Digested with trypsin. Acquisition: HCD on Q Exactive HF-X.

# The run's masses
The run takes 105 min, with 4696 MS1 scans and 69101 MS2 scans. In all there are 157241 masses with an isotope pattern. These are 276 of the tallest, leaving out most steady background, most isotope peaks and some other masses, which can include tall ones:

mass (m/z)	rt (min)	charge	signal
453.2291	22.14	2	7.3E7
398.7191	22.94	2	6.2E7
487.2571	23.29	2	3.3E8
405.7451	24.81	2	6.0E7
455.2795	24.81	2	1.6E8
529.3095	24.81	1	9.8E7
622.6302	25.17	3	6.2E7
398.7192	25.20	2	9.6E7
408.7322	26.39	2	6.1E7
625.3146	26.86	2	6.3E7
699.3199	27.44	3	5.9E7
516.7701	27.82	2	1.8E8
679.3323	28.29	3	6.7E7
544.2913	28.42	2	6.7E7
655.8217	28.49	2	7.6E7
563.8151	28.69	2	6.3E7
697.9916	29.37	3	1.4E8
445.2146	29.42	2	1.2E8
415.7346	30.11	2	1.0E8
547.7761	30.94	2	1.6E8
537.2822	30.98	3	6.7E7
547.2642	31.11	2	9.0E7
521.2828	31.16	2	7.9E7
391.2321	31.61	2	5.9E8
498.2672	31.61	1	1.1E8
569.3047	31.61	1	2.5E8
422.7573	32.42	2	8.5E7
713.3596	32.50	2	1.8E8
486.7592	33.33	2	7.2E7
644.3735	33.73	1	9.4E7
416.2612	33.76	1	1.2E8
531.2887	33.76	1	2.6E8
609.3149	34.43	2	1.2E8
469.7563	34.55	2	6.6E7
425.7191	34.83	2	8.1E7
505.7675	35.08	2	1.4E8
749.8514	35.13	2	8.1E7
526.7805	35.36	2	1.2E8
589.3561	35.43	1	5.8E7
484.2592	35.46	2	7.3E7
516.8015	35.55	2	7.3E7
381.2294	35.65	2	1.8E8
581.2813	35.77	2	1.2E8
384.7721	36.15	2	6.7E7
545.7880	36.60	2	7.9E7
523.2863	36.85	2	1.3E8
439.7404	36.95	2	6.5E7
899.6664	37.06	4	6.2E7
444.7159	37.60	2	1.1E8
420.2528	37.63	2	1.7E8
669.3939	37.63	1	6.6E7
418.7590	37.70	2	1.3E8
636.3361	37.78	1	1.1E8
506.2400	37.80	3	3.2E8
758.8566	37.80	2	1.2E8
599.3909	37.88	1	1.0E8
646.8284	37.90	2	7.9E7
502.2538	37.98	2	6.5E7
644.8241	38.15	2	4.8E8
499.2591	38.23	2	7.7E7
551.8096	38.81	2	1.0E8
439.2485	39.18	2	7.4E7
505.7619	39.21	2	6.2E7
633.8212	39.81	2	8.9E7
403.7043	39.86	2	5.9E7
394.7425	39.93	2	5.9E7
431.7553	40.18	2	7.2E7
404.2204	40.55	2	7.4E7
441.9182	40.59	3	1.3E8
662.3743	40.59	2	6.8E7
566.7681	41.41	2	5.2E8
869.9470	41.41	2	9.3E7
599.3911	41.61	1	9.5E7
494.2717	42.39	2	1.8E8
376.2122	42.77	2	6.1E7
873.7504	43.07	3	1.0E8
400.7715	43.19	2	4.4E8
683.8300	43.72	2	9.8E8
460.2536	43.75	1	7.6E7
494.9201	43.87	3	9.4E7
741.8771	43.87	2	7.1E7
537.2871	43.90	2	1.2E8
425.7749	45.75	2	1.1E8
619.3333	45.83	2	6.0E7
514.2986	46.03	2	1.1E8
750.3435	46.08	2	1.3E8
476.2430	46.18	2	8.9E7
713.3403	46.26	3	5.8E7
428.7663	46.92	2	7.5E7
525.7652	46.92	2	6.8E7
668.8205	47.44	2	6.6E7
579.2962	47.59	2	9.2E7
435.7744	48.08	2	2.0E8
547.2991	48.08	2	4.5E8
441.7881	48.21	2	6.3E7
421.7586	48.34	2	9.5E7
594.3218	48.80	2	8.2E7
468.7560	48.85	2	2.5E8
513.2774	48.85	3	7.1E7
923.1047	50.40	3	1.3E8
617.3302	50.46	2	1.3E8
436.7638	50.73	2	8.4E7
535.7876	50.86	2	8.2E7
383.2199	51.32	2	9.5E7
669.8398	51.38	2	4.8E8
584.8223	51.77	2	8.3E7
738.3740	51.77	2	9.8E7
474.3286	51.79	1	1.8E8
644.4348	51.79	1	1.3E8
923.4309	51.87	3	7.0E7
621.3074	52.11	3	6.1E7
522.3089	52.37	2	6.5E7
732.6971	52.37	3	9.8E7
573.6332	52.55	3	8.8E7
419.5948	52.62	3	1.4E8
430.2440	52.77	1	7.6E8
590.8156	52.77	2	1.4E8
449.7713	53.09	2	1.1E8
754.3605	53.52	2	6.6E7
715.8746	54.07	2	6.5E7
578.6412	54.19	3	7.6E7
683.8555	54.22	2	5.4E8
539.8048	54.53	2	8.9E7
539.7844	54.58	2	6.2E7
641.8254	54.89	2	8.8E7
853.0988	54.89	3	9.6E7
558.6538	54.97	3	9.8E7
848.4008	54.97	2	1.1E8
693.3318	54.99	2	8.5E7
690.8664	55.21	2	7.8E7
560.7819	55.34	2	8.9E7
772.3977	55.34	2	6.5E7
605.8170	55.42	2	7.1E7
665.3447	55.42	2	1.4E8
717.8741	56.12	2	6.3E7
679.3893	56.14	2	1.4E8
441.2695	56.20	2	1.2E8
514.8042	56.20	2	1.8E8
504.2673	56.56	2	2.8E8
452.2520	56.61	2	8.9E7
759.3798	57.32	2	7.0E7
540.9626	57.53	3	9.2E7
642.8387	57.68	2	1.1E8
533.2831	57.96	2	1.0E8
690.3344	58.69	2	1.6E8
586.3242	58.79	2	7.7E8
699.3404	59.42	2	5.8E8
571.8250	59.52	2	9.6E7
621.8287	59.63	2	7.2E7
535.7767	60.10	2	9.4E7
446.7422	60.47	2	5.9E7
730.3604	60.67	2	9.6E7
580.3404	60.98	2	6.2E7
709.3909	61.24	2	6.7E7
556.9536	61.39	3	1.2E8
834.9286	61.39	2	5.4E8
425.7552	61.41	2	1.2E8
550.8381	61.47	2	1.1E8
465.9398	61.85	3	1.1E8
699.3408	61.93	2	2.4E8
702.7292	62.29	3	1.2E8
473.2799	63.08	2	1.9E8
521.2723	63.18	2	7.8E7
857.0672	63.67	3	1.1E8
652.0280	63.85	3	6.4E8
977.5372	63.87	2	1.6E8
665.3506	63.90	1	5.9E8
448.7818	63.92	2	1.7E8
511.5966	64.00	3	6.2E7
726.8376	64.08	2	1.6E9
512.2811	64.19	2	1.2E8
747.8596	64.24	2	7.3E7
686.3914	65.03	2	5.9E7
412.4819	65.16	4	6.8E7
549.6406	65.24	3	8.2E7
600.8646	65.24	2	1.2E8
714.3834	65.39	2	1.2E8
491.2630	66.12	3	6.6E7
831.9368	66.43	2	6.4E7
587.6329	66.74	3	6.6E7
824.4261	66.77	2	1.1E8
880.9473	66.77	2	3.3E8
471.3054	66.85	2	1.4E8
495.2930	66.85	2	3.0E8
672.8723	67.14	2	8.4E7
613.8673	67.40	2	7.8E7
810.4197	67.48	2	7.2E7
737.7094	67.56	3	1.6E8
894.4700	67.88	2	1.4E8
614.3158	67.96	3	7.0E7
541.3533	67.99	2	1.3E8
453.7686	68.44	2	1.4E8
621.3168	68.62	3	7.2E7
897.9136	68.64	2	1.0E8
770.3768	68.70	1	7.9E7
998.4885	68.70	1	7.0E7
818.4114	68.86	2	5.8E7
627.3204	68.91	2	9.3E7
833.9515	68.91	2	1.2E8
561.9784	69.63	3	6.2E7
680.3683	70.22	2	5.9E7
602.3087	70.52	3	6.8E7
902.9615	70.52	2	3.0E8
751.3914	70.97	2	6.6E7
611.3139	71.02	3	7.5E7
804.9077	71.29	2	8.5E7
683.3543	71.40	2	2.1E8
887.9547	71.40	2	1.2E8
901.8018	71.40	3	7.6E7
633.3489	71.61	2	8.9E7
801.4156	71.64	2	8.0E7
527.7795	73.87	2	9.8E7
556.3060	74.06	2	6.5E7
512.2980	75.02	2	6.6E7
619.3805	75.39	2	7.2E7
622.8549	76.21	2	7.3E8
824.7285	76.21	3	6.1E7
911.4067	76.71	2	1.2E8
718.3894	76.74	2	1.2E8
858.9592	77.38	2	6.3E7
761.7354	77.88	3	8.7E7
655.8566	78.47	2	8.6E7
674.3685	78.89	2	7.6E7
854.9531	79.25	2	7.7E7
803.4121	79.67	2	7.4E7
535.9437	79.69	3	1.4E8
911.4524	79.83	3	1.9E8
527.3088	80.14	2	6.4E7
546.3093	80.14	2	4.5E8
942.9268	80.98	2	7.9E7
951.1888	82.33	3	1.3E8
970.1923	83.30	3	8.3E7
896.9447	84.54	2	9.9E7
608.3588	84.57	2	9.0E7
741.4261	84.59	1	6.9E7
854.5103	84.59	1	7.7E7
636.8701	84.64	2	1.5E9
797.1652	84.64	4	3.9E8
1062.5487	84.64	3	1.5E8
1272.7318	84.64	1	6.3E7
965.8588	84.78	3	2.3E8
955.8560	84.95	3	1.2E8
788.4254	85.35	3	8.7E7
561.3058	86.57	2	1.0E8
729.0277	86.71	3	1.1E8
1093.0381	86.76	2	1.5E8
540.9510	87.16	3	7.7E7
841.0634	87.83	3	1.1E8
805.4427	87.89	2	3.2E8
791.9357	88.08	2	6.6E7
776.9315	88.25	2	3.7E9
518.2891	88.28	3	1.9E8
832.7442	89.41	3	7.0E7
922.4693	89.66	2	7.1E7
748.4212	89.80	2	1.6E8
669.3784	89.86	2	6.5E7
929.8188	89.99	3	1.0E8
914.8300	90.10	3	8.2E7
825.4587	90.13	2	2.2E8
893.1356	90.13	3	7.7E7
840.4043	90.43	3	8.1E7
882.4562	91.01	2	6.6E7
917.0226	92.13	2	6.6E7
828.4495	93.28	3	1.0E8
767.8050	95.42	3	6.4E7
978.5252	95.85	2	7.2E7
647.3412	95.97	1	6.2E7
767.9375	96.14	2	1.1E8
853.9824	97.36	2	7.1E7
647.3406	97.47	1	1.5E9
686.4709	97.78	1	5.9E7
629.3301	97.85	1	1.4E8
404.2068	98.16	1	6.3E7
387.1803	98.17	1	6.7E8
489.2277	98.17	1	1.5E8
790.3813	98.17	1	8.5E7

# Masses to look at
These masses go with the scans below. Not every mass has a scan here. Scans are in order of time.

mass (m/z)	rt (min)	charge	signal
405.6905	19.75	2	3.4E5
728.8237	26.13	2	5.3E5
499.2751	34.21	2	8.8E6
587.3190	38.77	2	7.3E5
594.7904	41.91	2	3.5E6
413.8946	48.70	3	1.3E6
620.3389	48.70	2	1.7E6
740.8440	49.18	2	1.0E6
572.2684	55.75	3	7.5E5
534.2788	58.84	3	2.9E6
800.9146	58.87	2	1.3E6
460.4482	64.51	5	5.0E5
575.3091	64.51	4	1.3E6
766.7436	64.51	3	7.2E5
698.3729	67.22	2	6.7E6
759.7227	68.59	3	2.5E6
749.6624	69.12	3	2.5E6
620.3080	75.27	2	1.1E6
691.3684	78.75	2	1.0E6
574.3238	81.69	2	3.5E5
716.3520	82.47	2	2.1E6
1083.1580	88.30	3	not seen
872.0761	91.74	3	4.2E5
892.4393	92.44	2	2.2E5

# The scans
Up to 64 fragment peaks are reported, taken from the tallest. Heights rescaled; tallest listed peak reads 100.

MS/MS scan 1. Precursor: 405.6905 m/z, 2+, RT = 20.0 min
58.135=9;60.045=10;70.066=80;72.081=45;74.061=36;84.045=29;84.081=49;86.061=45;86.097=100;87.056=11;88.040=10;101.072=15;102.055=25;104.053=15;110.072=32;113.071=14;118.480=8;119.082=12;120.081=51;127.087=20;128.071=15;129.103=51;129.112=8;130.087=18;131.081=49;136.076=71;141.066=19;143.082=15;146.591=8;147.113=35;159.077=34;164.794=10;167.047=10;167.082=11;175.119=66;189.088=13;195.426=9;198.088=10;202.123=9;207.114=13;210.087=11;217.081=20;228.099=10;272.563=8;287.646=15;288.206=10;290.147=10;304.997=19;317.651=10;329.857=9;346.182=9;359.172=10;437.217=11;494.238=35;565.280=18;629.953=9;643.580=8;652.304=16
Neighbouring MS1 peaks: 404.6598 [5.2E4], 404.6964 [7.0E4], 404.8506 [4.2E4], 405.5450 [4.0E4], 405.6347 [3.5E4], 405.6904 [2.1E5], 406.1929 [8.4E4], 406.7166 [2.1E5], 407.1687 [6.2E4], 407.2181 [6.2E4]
Peak assignments:
Imm-S	60.045
Imm-T	74.061
Imm-D	88.040
Imm-F	120.081
a2	131.081
b2-18	141.066
b2	159.077
y1	175.119
b3-18	228.099
y2	290.147
y6-18^2	317.651
y3	437.217
y4	494.238
y5	565.280
y6	652.304
Best match: GTSAGFDR [0.99]

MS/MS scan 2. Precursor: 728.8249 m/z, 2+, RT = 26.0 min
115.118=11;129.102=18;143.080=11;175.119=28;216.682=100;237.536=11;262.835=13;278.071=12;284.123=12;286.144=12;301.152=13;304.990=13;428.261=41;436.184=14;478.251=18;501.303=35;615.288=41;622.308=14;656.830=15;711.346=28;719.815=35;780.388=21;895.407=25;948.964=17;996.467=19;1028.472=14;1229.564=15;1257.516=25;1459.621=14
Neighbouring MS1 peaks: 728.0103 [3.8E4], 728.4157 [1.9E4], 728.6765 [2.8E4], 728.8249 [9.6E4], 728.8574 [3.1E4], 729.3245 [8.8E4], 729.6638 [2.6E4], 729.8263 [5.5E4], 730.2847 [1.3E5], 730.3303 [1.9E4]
Peak assignments: -
Best match: no confident match

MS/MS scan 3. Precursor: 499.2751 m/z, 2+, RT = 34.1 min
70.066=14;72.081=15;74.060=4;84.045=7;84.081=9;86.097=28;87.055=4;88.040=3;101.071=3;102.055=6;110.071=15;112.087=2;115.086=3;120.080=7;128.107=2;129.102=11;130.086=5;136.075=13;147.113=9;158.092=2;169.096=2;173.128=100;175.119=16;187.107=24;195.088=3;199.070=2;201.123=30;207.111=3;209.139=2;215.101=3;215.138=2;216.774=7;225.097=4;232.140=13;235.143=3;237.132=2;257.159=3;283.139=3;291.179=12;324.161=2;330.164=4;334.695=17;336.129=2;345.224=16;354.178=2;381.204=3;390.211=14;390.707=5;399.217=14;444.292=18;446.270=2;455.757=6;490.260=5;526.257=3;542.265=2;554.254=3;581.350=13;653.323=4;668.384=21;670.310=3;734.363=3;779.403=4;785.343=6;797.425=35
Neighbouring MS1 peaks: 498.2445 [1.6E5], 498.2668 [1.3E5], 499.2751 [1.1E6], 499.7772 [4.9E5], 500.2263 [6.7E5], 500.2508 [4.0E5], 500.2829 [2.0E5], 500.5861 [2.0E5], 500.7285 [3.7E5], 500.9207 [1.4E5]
Peak assignments:
Imm-V	72.081
Imm-E-18	84.045
Imm-L/I	86.097
Imm-E	102.055
Imm-H	110.071
Imm-R-17	112.087
y1-17	158.092
a2	173.128
y1	175.119
b2	201.123
internal HV-28	209.139
internal SH	225.097
y2	232.140
internal HV	237.132
y5^2	291.179
b3	330.164
y6^2	334.695
y3	345.224
y7-18^2	390.211
y7-17^2	390.707
y7^2	399.217
y4	444.292
y8^2	455.757
a5	526.257
b5	554.254
y5	581.350
b6	653.323
y6	668.384
y7	797.425
Best match: SIESHVIGR [0.99]

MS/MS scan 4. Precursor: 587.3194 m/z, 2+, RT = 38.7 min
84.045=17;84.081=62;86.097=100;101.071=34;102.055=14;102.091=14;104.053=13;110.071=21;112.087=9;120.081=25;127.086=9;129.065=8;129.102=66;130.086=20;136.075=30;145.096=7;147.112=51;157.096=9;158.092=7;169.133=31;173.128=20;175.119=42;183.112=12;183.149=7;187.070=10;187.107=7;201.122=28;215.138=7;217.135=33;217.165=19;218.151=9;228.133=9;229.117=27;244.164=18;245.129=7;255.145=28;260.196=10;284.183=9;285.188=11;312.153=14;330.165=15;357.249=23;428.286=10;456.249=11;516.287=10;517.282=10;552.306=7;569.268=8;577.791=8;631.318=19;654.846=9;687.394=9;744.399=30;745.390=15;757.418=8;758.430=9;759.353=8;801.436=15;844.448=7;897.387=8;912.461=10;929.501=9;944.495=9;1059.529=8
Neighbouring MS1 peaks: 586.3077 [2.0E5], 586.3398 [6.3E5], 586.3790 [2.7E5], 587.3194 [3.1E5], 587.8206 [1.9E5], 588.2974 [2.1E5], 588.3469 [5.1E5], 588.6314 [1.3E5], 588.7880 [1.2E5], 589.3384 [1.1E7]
Peak assignments:
Imm-Q-17	84.045
Imm-K-17	84.081
Imm-L/I	86.097
Imm-Q	101.071
Imm-M	104.053
y1-18	129.102
y1-17	130.086
y1	147.112
a2	217.135
b2	245.129
y2	260.196
y3	357.249
y4	428.286
y9-18^2	456.249
y7	687.394
y8	801.436
y9-17	912.461
y9	929.501
Best match: LMQNSTAAPIK [0.99]

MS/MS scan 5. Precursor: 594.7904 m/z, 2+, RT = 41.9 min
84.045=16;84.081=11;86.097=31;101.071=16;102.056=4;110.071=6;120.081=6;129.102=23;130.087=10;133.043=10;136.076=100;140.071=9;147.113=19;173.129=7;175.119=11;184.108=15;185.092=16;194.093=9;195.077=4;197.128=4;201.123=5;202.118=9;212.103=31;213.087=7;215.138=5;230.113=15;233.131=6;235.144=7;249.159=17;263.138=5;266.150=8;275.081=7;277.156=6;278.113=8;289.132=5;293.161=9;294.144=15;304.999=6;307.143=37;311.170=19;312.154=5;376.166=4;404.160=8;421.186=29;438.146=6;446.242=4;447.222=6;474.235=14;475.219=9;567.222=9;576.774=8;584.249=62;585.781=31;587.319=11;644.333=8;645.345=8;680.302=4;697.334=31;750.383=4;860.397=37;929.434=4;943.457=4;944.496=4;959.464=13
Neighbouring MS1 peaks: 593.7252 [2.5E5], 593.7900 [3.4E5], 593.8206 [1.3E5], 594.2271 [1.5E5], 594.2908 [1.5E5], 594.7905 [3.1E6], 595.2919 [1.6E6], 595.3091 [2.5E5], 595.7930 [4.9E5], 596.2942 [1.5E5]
Peak assignments:
Imm-Q-17	84.045
Imm-K-17	84.081
Imm-L/I	86.097
a1	101.071
y1-18	129.102
y1-17	130.087
Imm-C(cam)	133.043
Imm-Y	136.076
y1	147.113
internal TV-28	173.129
internal TV	201.123
a2	202.118
b2-18	212.103
b2-17	213.087
b2	230.113
internal VY-28	235.144
internal YI-28	249.159
internal VY	263.138
internal NC(+57.02)	275.081
internal YI	277.156
internal YN	278.113
y2-18	289.132
y2	307.143
b3-18	311.170
b3-17	312.154
y3-17	404.160
y3	421.186
internal YNC(+57.02)	438.146
b4-18	474.235
b4-17	475.219
y4-17	567.222
y4	584.249
precursor-18^2	585.781
b5-18	587.319
y5-17	680.302
y5	697.334
b6-18	750.383
y6	860.397
y7	959.464
Best match: QTVYIYNC(+57.02)K [0.99]

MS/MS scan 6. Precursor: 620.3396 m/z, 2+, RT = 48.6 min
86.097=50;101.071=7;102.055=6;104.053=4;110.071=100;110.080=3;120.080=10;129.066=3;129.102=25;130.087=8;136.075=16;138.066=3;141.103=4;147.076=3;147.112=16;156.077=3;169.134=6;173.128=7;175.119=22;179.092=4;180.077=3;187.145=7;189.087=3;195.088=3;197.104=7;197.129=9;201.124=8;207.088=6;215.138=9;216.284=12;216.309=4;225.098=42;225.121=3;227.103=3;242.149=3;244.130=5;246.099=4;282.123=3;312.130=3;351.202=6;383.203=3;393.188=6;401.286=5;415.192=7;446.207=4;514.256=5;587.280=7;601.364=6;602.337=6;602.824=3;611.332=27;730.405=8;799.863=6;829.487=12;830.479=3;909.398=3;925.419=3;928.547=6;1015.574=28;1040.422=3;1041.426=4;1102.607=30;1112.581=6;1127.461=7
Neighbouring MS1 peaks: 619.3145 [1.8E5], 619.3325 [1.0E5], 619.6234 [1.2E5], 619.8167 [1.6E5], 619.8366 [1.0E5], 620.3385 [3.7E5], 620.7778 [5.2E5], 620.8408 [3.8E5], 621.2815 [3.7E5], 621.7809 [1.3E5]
Peak assignments:
Imm-L/I	86.097
Imm-E	102.055
Imm-H	110.071
y1	175.119
a2	197.104
b2-18	207.088
b2	225.098
b3	312.130
b4-18	393.188
y3	401.286
y5	601.364
precursor-18^2	611.332
y6	730.405
y8	928.547
y9	1015.574
y10	1102.607
Best match: HSSVVEAEILR [0.99]

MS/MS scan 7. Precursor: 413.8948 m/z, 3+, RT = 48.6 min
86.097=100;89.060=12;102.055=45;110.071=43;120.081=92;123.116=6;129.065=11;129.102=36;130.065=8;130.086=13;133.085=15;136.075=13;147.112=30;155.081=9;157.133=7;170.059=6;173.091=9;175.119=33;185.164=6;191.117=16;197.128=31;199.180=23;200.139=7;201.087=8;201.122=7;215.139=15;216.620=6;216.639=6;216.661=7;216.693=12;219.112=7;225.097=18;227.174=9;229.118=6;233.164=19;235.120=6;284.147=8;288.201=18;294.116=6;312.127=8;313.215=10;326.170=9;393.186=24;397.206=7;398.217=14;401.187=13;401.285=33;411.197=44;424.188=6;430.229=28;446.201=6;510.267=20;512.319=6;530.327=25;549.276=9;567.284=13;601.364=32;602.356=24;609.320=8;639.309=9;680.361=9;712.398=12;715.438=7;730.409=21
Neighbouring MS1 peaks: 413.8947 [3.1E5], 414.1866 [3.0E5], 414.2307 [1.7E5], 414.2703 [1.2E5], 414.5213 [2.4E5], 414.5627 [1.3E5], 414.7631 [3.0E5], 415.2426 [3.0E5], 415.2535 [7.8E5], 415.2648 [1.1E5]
The same neutral mass as scan 6, at another charge and at about the same time. Recurring here: scan 6's b2, b3, y1, y3, y5 and y6.
Peak assignments:
Imm-L/I	86.097
Imm-E	102.055
Imm-H	110.071
internal EA-28	173.091
y1	175.119
internal IL-28	199.180
internal EA	201.087
internal VE-28	201.122
b2	225.097
internal IL	227.174
internal VE	229.118
y2	288.201
b3-18	294.116
b3	312.127
b4-18	393.186
y3	401.285
b4	411.197
b5	510.267
y4-18	512.319
y4	530.327
y5	601.364
b6	639.309
y6-18	712.398
y6	730.409
Best match: HSSVVEAEILR [0.99]

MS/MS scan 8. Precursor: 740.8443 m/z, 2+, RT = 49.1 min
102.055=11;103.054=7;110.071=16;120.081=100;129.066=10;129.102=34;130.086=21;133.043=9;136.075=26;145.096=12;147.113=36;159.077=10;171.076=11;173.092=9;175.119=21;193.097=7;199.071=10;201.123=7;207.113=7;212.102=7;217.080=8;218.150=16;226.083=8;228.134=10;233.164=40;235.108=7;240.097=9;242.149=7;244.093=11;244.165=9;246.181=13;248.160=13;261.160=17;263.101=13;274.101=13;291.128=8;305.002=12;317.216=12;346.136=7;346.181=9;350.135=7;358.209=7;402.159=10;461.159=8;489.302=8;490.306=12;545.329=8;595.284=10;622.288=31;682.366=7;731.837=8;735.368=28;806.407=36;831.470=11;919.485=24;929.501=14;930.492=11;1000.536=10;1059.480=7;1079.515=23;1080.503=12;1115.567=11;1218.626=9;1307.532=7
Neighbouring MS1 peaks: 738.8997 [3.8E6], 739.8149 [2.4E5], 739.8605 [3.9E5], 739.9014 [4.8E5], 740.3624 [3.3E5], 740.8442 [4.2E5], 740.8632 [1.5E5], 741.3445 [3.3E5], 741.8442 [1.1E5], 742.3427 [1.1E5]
Peak assignments:
Imm-E	102.055
y1-18	129.102
y1-17	130.086
Imm-C(cam)	133.043
y1	147.113
b2	159.077
y2	246.181
b3	274.101
b4	402.159
y10-18^2	595.284
y5	622.288
precursor-18^2	731.837
y6	735.368
y7	806.407
y8	919.485
y9	1079.515
Best match: TGDQC(+57.02)LAIC(+57.02)SEVK [0.99]

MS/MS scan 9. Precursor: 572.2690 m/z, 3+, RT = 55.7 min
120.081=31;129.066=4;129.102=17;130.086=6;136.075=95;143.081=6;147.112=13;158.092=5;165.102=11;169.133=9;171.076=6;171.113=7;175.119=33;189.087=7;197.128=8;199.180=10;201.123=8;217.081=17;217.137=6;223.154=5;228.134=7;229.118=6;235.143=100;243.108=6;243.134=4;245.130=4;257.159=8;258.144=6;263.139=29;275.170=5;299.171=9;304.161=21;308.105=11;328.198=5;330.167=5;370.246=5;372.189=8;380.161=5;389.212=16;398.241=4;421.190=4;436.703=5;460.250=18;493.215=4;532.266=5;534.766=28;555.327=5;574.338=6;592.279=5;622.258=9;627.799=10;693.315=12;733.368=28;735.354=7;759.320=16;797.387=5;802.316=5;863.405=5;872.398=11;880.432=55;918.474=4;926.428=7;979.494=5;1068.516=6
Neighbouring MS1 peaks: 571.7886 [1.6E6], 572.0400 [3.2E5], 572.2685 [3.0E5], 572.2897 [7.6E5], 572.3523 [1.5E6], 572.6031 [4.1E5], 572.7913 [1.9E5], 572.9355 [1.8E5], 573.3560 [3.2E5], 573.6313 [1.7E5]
Peak assignments: -
Best match: unidentified

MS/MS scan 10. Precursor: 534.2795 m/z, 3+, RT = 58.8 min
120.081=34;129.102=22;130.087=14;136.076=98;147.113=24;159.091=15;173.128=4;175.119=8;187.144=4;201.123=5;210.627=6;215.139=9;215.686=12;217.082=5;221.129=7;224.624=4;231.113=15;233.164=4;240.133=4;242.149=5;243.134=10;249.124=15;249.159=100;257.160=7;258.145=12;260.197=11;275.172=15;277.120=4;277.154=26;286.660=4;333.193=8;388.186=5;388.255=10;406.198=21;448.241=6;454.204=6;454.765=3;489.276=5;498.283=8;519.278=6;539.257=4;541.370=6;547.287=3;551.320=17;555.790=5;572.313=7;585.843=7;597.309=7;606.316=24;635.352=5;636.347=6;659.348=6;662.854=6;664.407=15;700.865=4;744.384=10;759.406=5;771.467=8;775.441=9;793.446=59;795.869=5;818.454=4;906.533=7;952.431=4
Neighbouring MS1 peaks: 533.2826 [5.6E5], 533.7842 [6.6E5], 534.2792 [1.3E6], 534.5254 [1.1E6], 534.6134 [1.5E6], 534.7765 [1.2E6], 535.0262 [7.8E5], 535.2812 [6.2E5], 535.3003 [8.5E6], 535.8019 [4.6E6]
Peak assignments:
Imm-F	120.081
y1-18	129.102
y1-17	130.087
y1	147.113
y3^2	187.144
a2	249.124
y2	260.197
b2	277.120
y8^2	454.765
y9-18^2	489.276
y9^2	498.283
y5	541.370
y10-17^2	547.287
y10^2	555.790
y11-18^2	597.309
y11^2	606.316
y12^2	662.854
y7	771.467
Best match: EFITDSHTEPAILK [0.99]

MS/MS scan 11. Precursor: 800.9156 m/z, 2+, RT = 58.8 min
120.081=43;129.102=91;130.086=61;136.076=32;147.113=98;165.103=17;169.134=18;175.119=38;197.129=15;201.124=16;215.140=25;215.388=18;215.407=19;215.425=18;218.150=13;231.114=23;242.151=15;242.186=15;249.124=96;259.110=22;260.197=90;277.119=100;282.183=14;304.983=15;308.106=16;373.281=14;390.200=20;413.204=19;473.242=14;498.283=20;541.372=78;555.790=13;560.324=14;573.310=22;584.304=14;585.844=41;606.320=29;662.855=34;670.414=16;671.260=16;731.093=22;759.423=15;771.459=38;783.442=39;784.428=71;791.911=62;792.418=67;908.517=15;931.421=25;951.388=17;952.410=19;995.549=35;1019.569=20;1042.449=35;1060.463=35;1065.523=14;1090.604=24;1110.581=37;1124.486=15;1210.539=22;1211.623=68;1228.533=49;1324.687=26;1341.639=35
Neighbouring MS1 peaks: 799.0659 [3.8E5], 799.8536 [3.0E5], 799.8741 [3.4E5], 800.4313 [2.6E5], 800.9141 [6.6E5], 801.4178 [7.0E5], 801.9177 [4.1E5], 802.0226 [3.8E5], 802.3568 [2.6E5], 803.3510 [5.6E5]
Same neutral mass as scan 10, at another charge and at about the same time. Recurring here: scan 10's y1, y2, y5, y7, y9^2, y10^2, y11^2 and y12^2.
Peak assignments:
Imm-F	120.081
y1-18	129.102
y1-17	130.086
y1	147.113
internal IT-18	197.129
internal IT	215.140
y2-18	242.186
a2	249.124
b2-18	259.110
y2	260.197
b2	277.119
internal PAI	282.183
y3	373.281
b3	390.200
b4-18	473.242
y9^2	498.283
y5	541.372
y10^2	555.790
y11^2	606.320
y12^2	662.855
y6	670.414
y7	771.459
precursor-18^2	791.911
precursor-18^2 iso1	792.418
y8	908.517
b8	931.421
y9	995.549
b9-18	1042.449
b9	1060.463
y10	1110.581
b11-18	1210.539
y11	1211.623
b11	1228.533
y12	1324.687
b12	1341.639
Best match: EFITDSHTEPAILK [0.99]

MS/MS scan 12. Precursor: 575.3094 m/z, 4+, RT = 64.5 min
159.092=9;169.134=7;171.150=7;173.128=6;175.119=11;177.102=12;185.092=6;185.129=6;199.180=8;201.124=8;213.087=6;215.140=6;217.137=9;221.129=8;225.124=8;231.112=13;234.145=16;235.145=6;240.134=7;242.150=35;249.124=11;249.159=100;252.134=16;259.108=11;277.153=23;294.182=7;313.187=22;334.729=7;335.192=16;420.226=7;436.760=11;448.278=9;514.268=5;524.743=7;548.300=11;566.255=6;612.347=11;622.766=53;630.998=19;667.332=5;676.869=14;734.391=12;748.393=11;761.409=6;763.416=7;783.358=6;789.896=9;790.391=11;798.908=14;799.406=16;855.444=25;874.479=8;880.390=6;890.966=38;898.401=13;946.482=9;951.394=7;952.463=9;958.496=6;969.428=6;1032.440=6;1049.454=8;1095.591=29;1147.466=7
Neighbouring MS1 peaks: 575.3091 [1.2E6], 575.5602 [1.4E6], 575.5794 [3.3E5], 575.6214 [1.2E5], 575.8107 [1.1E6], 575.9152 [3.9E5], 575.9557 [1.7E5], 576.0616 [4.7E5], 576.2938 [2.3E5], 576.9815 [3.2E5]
Peak assignments:
y3-18^2	159.092
y2	234.145
y3	335.192
y4	448.278
y9^2	548.300
y10^2	612.347
y11^2	676.869
y6	748.393
internal PHLHYI	761.409
y13-18^2	789.896
y13-17^2	790.391
y13^2	798.908
y13^2 iso1	799.406
y14^2	855.444
y15^2	890.966
y9	1095.591
Best match: C(+57.02)ILKAIEDEKPHLHYITSK as its M+3 isotope [0.90]

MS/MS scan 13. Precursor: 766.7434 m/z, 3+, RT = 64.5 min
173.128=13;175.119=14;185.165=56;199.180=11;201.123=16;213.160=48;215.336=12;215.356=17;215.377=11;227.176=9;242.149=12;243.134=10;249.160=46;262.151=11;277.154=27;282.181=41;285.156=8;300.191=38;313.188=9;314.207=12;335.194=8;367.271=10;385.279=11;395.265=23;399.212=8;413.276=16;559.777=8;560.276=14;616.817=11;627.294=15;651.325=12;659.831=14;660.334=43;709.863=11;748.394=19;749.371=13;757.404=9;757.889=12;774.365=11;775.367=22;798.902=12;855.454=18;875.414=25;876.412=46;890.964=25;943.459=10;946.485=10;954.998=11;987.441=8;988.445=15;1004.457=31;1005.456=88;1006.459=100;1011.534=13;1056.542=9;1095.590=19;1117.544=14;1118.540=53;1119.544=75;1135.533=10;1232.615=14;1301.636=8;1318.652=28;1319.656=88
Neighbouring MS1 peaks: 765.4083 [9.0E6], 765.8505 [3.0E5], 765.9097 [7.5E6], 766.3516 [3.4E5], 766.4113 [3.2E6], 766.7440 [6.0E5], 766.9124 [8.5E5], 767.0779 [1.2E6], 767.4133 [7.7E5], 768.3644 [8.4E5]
Peak assignments:
b5-17^2	285.156
y3	335.194
y6	748.394
y13^2	798.902
y14^2	855.454
y15^2	890.964
y16-17^2	946.485
y16^2	954.998
y9	1095.590
Best match: C(+57.02)ILKAIEDEKPHLHYITSK as its M+3 isotope [0.60]

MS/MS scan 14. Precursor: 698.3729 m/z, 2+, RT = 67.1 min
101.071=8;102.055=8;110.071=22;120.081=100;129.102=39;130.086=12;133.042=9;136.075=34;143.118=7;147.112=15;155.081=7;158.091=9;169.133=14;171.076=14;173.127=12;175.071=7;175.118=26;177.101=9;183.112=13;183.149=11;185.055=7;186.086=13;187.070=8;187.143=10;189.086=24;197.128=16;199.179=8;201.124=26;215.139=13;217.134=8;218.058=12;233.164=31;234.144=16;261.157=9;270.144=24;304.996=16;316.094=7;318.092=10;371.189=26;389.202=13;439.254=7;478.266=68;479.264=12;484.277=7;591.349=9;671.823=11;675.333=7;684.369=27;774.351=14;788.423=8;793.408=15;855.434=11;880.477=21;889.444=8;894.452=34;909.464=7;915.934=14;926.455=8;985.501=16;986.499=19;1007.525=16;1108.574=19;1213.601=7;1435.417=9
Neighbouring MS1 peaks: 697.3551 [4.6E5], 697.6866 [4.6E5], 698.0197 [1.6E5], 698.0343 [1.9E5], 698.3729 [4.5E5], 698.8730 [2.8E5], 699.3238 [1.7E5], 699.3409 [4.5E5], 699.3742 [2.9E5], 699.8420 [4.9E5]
Peak assignments:
Imm-F	120.081
y1-18	129.102
y1-17	130.086
y1	147.112
b2-18	171.076
b2	189.086
y2	234.144
b3-18	270.144
b4-18	371.189
b4	389.202
y4	478.266
b5-18	484.277
y5	591.349
y7	793.408
y8	894.452
y9	1007.525
y10	1108.574
Best match: STVTITSDIPFSK [0.99]

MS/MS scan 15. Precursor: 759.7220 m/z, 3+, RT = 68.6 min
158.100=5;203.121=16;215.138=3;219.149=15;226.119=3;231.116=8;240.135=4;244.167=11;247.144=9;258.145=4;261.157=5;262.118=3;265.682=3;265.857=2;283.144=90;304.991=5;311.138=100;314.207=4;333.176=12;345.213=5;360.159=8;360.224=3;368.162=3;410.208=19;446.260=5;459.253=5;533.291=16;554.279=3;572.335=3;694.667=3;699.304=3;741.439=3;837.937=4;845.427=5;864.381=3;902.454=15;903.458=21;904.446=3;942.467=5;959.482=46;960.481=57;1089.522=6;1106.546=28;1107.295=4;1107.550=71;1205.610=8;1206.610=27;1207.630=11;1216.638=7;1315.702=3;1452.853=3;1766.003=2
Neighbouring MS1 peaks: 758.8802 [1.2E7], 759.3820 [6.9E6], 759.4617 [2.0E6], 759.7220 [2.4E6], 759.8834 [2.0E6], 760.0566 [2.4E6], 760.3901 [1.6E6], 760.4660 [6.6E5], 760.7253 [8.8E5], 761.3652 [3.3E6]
Peak assignments:
a2	203.121
b2	231.116
y2	261.157
y3	360.224
y15^2	837.937
b15^2	845.427
y16^2	903.458
b17^2	959.482
y11	1216.638
y12	1315.702
Best match: MVQIMTQ(+0.98)EVGTNDLKEVVNK [0.60] or MVQIMTQEVGTN(+0.98)DLKEVVNK [0.10] or MVQ(+0.98)IMTQEVGTNDLKEVVNK [0.05]

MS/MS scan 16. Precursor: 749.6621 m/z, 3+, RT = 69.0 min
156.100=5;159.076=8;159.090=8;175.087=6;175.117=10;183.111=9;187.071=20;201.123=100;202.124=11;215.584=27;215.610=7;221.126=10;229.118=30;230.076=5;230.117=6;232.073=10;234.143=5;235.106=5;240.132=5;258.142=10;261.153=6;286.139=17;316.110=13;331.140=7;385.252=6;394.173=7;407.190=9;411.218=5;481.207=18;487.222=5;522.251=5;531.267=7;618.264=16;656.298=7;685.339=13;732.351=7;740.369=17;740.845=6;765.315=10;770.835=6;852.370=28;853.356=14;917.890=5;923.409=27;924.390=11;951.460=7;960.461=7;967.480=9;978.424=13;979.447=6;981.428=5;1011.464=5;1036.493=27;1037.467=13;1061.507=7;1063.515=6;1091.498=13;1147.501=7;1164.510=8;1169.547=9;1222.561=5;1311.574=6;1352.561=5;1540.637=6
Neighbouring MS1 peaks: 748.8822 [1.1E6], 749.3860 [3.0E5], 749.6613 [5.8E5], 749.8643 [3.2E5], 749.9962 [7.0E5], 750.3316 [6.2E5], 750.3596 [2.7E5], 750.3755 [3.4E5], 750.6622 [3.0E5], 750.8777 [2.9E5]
Peak assignments:
internal AS	159.076
internal GE	187.071
a2	201.123
a2 iso1	202.124
b2	229.118
internal ND	230.076
y2	234.143
internal SF	235.106
a3	258.142
b3	286.139
internal GEE	316.110
y3	394.173
y4	481.207
y5	618.264
y11^2	656.298
y13^2	770.835
y7	852.370
y8	923.409
y16^2	981.428
y9	1036.493
y10-17	1147.501
Best match: DLGEEYNDFQLASFHSC(+57.02)SK [0.99]

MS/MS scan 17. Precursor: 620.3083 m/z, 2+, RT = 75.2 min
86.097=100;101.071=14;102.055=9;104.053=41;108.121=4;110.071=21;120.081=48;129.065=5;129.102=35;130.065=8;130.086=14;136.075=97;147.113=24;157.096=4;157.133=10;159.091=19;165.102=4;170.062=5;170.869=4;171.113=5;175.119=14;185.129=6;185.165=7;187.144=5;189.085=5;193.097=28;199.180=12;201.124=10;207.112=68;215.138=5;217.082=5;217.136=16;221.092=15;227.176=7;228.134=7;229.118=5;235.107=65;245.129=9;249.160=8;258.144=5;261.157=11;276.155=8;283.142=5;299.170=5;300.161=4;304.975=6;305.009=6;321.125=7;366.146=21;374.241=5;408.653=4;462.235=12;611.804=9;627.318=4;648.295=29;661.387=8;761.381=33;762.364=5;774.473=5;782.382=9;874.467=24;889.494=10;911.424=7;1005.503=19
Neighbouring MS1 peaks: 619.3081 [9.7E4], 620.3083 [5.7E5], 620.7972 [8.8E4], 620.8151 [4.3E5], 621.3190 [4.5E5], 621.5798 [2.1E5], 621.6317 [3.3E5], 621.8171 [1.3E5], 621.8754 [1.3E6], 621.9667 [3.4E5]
Peak assignments:
Imm-L/I	86.097
Imm-E	102.055
Imm-M	104.053
y1-18	129.102
y1-17	130.086
Imm-Y	136.075
y1	147.113
Imm-W	159.091
internal LG	171.113
internal LL-28	199.180
a2	207.112
internal LL	227.176
b2	235.107
y2-18	258.144
y2	276.155
b3	366.146
y3	462.235
y5	648.295
y6	761.381
y7	874.467
y8	1005.503
Best match: AYMLLGEWEK [0.99]
Looks chimeric with: GYMDLSSLINK (2+), giving b2 221.092, y2 261.157, y3 374.241, y6 661.387, y7 774.473, y8 889.494

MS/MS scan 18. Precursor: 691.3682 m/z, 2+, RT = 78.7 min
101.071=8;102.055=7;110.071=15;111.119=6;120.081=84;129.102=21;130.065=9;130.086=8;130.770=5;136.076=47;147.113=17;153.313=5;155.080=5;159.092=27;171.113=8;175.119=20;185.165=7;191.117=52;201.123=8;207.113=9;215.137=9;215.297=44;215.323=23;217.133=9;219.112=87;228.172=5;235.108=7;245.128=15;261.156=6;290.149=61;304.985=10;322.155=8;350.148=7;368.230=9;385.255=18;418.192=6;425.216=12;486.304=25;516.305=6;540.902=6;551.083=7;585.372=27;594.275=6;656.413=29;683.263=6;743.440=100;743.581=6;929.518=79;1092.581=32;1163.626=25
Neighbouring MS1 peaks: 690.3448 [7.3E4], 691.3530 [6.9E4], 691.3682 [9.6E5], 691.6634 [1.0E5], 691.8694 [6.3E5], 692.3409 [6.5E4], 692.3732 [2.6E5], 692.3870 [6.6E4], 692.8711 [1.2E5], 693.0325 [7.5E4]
Peak assignments:
Imm-F	120.081
Imm-Y	136.076
Imm-W	159.092
internal AV	171.113
y1	175.119
a2	191.117
internal VT	201.123
internal AY-28	207.113
b2	219.112
internal AY	235.108
b3	290.149
internal YW-28	322.155
internal YW	350.148
y3-17	368.230
y3	385.255
y4	486.304
y5	585.372
y6	656.413
y7	743.440
y8	929.518
y9	1092.581
y10	1163.626
Best match: AFAYWSAVTPLR [0.99]

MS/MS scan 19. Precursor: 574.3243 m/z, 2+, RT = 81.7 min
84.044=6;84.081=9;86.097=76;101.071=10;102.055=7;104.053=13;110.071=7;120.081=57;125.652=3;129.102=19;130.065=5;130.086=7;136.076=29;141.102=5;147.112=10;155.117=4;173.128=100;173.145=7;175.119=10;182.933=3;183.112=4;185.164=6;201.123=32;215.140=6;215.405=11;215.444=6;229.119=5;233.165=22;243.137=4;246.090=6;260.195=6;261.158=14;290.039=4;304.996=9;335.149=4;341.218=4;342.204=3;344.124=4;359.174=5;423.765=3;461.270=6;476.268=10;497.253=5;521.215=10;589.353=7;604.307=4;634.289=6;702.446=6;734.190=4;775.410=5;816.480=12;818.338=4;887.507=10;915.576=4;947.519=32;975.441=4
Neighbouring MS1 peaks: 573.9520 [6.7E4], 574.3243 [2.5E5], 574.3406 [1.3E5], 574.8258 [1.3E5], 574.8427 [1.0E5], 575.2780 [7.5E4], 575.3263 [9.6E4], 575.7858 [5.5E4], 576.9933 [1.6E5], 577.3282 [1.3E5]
Peak assignments:
Imm-E-18	84.044
Imm-K-17	84.081
Imm-L/I	86.097
Imm-E	102.055
Imm-M	104.053
y1-18	129.102
y1-17	130.086
y1	147.112
a2	173.128
b2-18	183.112
b2	201.123
internal MN	246.090
y2	260.195
internal NLL	341.218
internal MNL	359.174
y4	476.268
y5	589.353
y7	816.480
y8	947.519
Best match: TVMNLLSELK [0.99]

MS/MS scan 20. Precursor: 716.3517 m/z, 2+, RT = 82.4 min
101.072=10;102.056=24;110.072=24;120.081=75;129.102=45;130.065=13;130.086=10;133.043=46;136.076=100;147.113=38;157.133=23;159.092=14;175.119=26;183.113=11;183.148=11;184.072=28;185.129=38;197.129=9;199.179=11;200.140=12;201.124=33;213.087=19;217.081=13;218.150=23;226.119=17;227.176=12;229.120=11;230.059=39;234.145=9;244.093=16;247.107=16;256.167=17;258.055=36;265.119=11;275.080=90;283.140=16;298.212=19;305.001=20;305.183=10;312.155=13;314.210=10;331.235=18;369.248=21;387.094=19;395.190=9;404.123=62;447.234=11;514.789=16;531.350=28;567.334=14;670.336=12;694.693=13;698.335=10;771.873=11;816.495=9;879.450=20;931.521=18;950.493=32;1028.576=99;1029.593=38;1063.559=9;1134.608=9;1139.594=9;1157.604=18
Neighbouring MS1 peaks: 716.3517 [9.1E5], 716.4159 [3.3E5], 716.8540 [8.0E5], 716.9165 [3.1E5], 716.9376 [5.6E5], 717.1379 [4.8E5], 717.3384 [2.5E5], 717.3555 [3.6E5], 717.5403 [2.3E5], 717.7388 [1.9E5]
Peak assignments:
Imm-E	102.056
y1-18	129.102
y1-17	130.086
a1	133.043
y1	147.113
Imm-W	159.092
y2-18	200.140
y2-17	201.124
y2	218.150
b2-17	258.055
b2	275.080
internal LLA	298.212
internal PDV	312.155
y3-17	314.210
y3	331.235
b3-17	387.094
b3	404.123
y9^2	514.789
y5	531.350
y7	816.495
y8	931.521
y9	1028.576
y10-18	1139.594
y10	1157.604
Best match: C(+57.02)NEPDVWSLLAK [0.99]

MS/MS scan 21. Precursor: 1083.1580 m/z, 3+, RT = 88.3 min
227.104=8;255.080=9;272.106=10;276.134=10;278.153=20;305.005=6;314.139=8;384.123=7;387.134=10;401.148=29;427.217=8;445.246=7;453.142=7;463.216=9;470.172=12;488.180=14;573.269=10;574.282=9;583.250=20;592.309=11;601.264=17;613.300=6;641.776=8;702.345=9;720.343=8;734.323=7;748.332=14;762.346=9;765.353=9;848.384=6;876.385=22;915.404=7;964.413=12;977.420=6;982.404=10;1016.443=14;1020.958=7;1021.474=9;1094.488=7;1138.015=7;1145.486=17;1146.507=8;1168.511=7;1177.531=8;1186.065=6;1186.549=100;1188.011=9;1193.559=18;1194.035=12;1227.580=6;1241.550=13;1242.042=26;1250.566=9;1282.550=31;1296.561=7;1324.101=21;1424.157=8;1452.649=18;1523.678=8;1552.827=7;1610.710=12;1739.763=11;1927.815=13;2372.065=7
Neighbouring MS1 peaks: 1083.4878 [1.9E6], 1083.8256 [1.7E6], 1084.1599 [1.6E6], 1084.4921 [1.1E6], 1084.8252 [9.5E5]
Peak assignments:
internal PE	227.104
internal FQ	276.134
y2	278.153
b3	387.134
internal PSFL	445.246
b4-18	470.172
b4	488.180
a5	573.269
b5-18	583.250
y5	592.309
b5	601.264
y10^2	641.776
b6	748.332
y13^2	762.346
b7	876.385
y7	915.404
y17^2	964.413
y8	1016.443
y18^2	1020.958
y19^2	1094.488
y20^2	1138.015
y9	1145.486
y21-18^2	1177.531
y21^2	1186.549
y22-18^2	1241.550
y22-17^2	1242.042
y22^2	1250.566
y10	1282.550
y23^2	1324.101
y12	1452.649
y13	1523.678
y14	1610.710
y15	1739.763
y17	1927.815
y21	2372.065
Best match: C(+57.02)PETLFQPSFLGMESAGIHETC(+57.02)YNSIMK [0.75]

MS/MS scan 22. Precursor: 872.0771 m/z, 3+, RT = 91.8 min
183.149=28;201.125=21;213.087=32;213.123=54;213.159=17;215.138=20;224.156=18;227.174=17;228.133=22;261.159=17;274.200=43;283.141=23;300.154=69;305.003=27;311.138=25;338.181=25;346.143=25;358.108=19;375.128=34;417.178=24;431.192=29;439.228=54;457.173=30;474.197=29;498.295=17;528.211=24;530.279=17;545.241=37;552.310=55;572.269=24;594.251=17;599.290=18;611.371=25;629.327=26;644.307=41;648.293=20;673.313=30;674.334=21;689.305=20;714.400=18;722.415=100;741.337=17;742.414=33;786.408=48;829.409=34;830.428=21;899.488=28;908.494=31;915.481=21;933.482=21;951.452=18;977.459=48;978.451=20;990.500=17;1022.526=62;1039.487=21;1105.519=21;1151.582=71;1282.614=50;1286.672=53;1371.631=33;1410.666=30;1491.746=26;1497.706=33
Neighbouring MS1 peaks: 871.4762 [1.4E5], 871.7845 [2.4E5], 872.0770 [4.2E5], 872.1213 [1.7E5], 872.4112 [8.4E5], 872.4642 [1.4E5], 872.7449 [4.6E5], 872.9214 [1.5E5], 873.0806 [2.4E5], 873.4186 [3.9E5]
Peak assignments:
y2	338.181
internal DMV	346.143
b3-17	358.108
b3	375.128
internal DMVA	417.178
y3	439.228
b4-17	457.173
b4	474.197
b5-17	528.211
b5	545.241
y4	552.310
b6	644.307
y6	722.415
y7	908.494
y17-17^2	977.459
y8	1022.526
y9	1151.582
y10	1282.614
y12	1410.666
y13	1497.706
Best match: QDMVAVPDFNSGAMENWGIITYR [0.99]

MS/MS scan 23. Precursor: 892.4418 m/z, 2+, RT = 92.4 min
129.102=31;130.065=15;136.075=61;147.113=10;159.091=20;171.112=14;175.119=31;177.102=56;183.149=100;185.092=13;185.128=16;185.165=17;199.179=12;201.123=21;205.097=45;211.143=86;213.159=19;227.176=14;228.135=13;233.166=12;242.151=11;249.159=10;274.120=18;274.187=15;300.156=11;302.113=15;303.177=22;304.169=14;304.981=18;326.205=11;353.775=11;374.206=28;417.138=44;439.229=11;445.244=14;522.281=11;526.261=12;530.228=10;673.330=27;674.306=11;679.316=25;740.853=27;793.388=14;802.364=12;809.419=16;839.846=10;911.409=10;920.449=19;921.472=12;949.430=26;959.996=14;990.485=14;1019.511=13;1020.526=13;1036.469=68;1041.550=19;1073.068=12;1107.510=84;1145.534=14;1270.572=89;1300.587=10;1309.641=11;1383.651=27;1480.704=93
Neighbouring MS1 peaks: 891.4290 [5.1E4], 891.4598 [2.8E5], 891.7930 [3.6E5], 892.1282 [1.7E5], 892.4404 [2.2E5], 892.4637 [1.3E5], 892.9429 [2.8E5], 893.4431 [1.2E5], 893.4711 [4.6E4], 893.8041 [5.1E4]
Peak assignments:
Imm-Y	136.075
y1	175.119
a2	177.102
internal PL-28	183.149
b2	205.097
internal PL	211.143
b3	304.169
internal PLY	374.206
y3	439.229
internal PLYA	445.244
y5	673.330
y12^2	740.853
y6	802.364
y7	949.430
y8	1036.469
y9	1107.510
y10	1270.572
y11	1383.651
y12	1480.704
Best match: GFVPLYASFESFYTR [0.98]

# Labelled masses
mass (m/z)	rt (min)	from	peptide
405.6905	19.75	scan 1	GTSAGFDR
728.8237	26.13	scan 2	unknown
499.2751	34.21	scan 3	SIESHVIGR
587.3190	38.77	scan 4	LMQNSTAAPIK
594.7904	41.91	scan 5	QTVYIYNC(+57.02)K
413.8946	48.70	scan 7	HSSVVEAEILR
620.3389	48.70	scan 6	HSSVVEAEILR
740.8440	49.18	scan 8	TGDQC(+57.02)LAIC(+57.02)SEVK
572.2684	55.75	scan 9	unknown
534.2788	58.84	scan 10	EFITDSHTEPAILK
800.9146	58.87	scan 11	EFITDSHTEPAILK
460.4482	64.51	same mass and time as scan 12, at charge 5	C(+57.02)ILKAIEDEKPHLHYITSK as its M+3 isotope
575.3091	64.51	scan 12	C(+57.02)ILKAIEDEKPHLHYITSK as its M+3 isotope
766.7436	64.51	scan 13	C(+57.02)ILKAIEDEKPHLHYITSK as its M+3 isotope (uncertain)
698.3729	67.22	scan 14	STVTITSDIPFSK
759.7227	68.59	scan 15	MVQIMTQ(+0.98)EVGTNDLKEVVNK (uncertain)
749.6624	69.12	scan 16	DLGEEYNDFQLASFHSC(+57.02)SK
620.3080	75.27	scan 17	AYMLLGEWEK
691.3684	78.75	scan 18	AFAYWSAVTPLR
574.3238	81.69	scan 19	TVMNLLSELK
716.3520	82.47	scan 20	C(+57.02)NEPDVWSLLAK
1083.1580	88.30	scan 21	C(+57.02)PETLFQPSFLGMESAGIHETC(+57.02)YNSIMK (uncertain)
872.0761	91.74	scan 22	QDMVAVPDFNSGAMENWGIITYR
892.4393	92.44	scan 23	GFVPLYASFESFYTR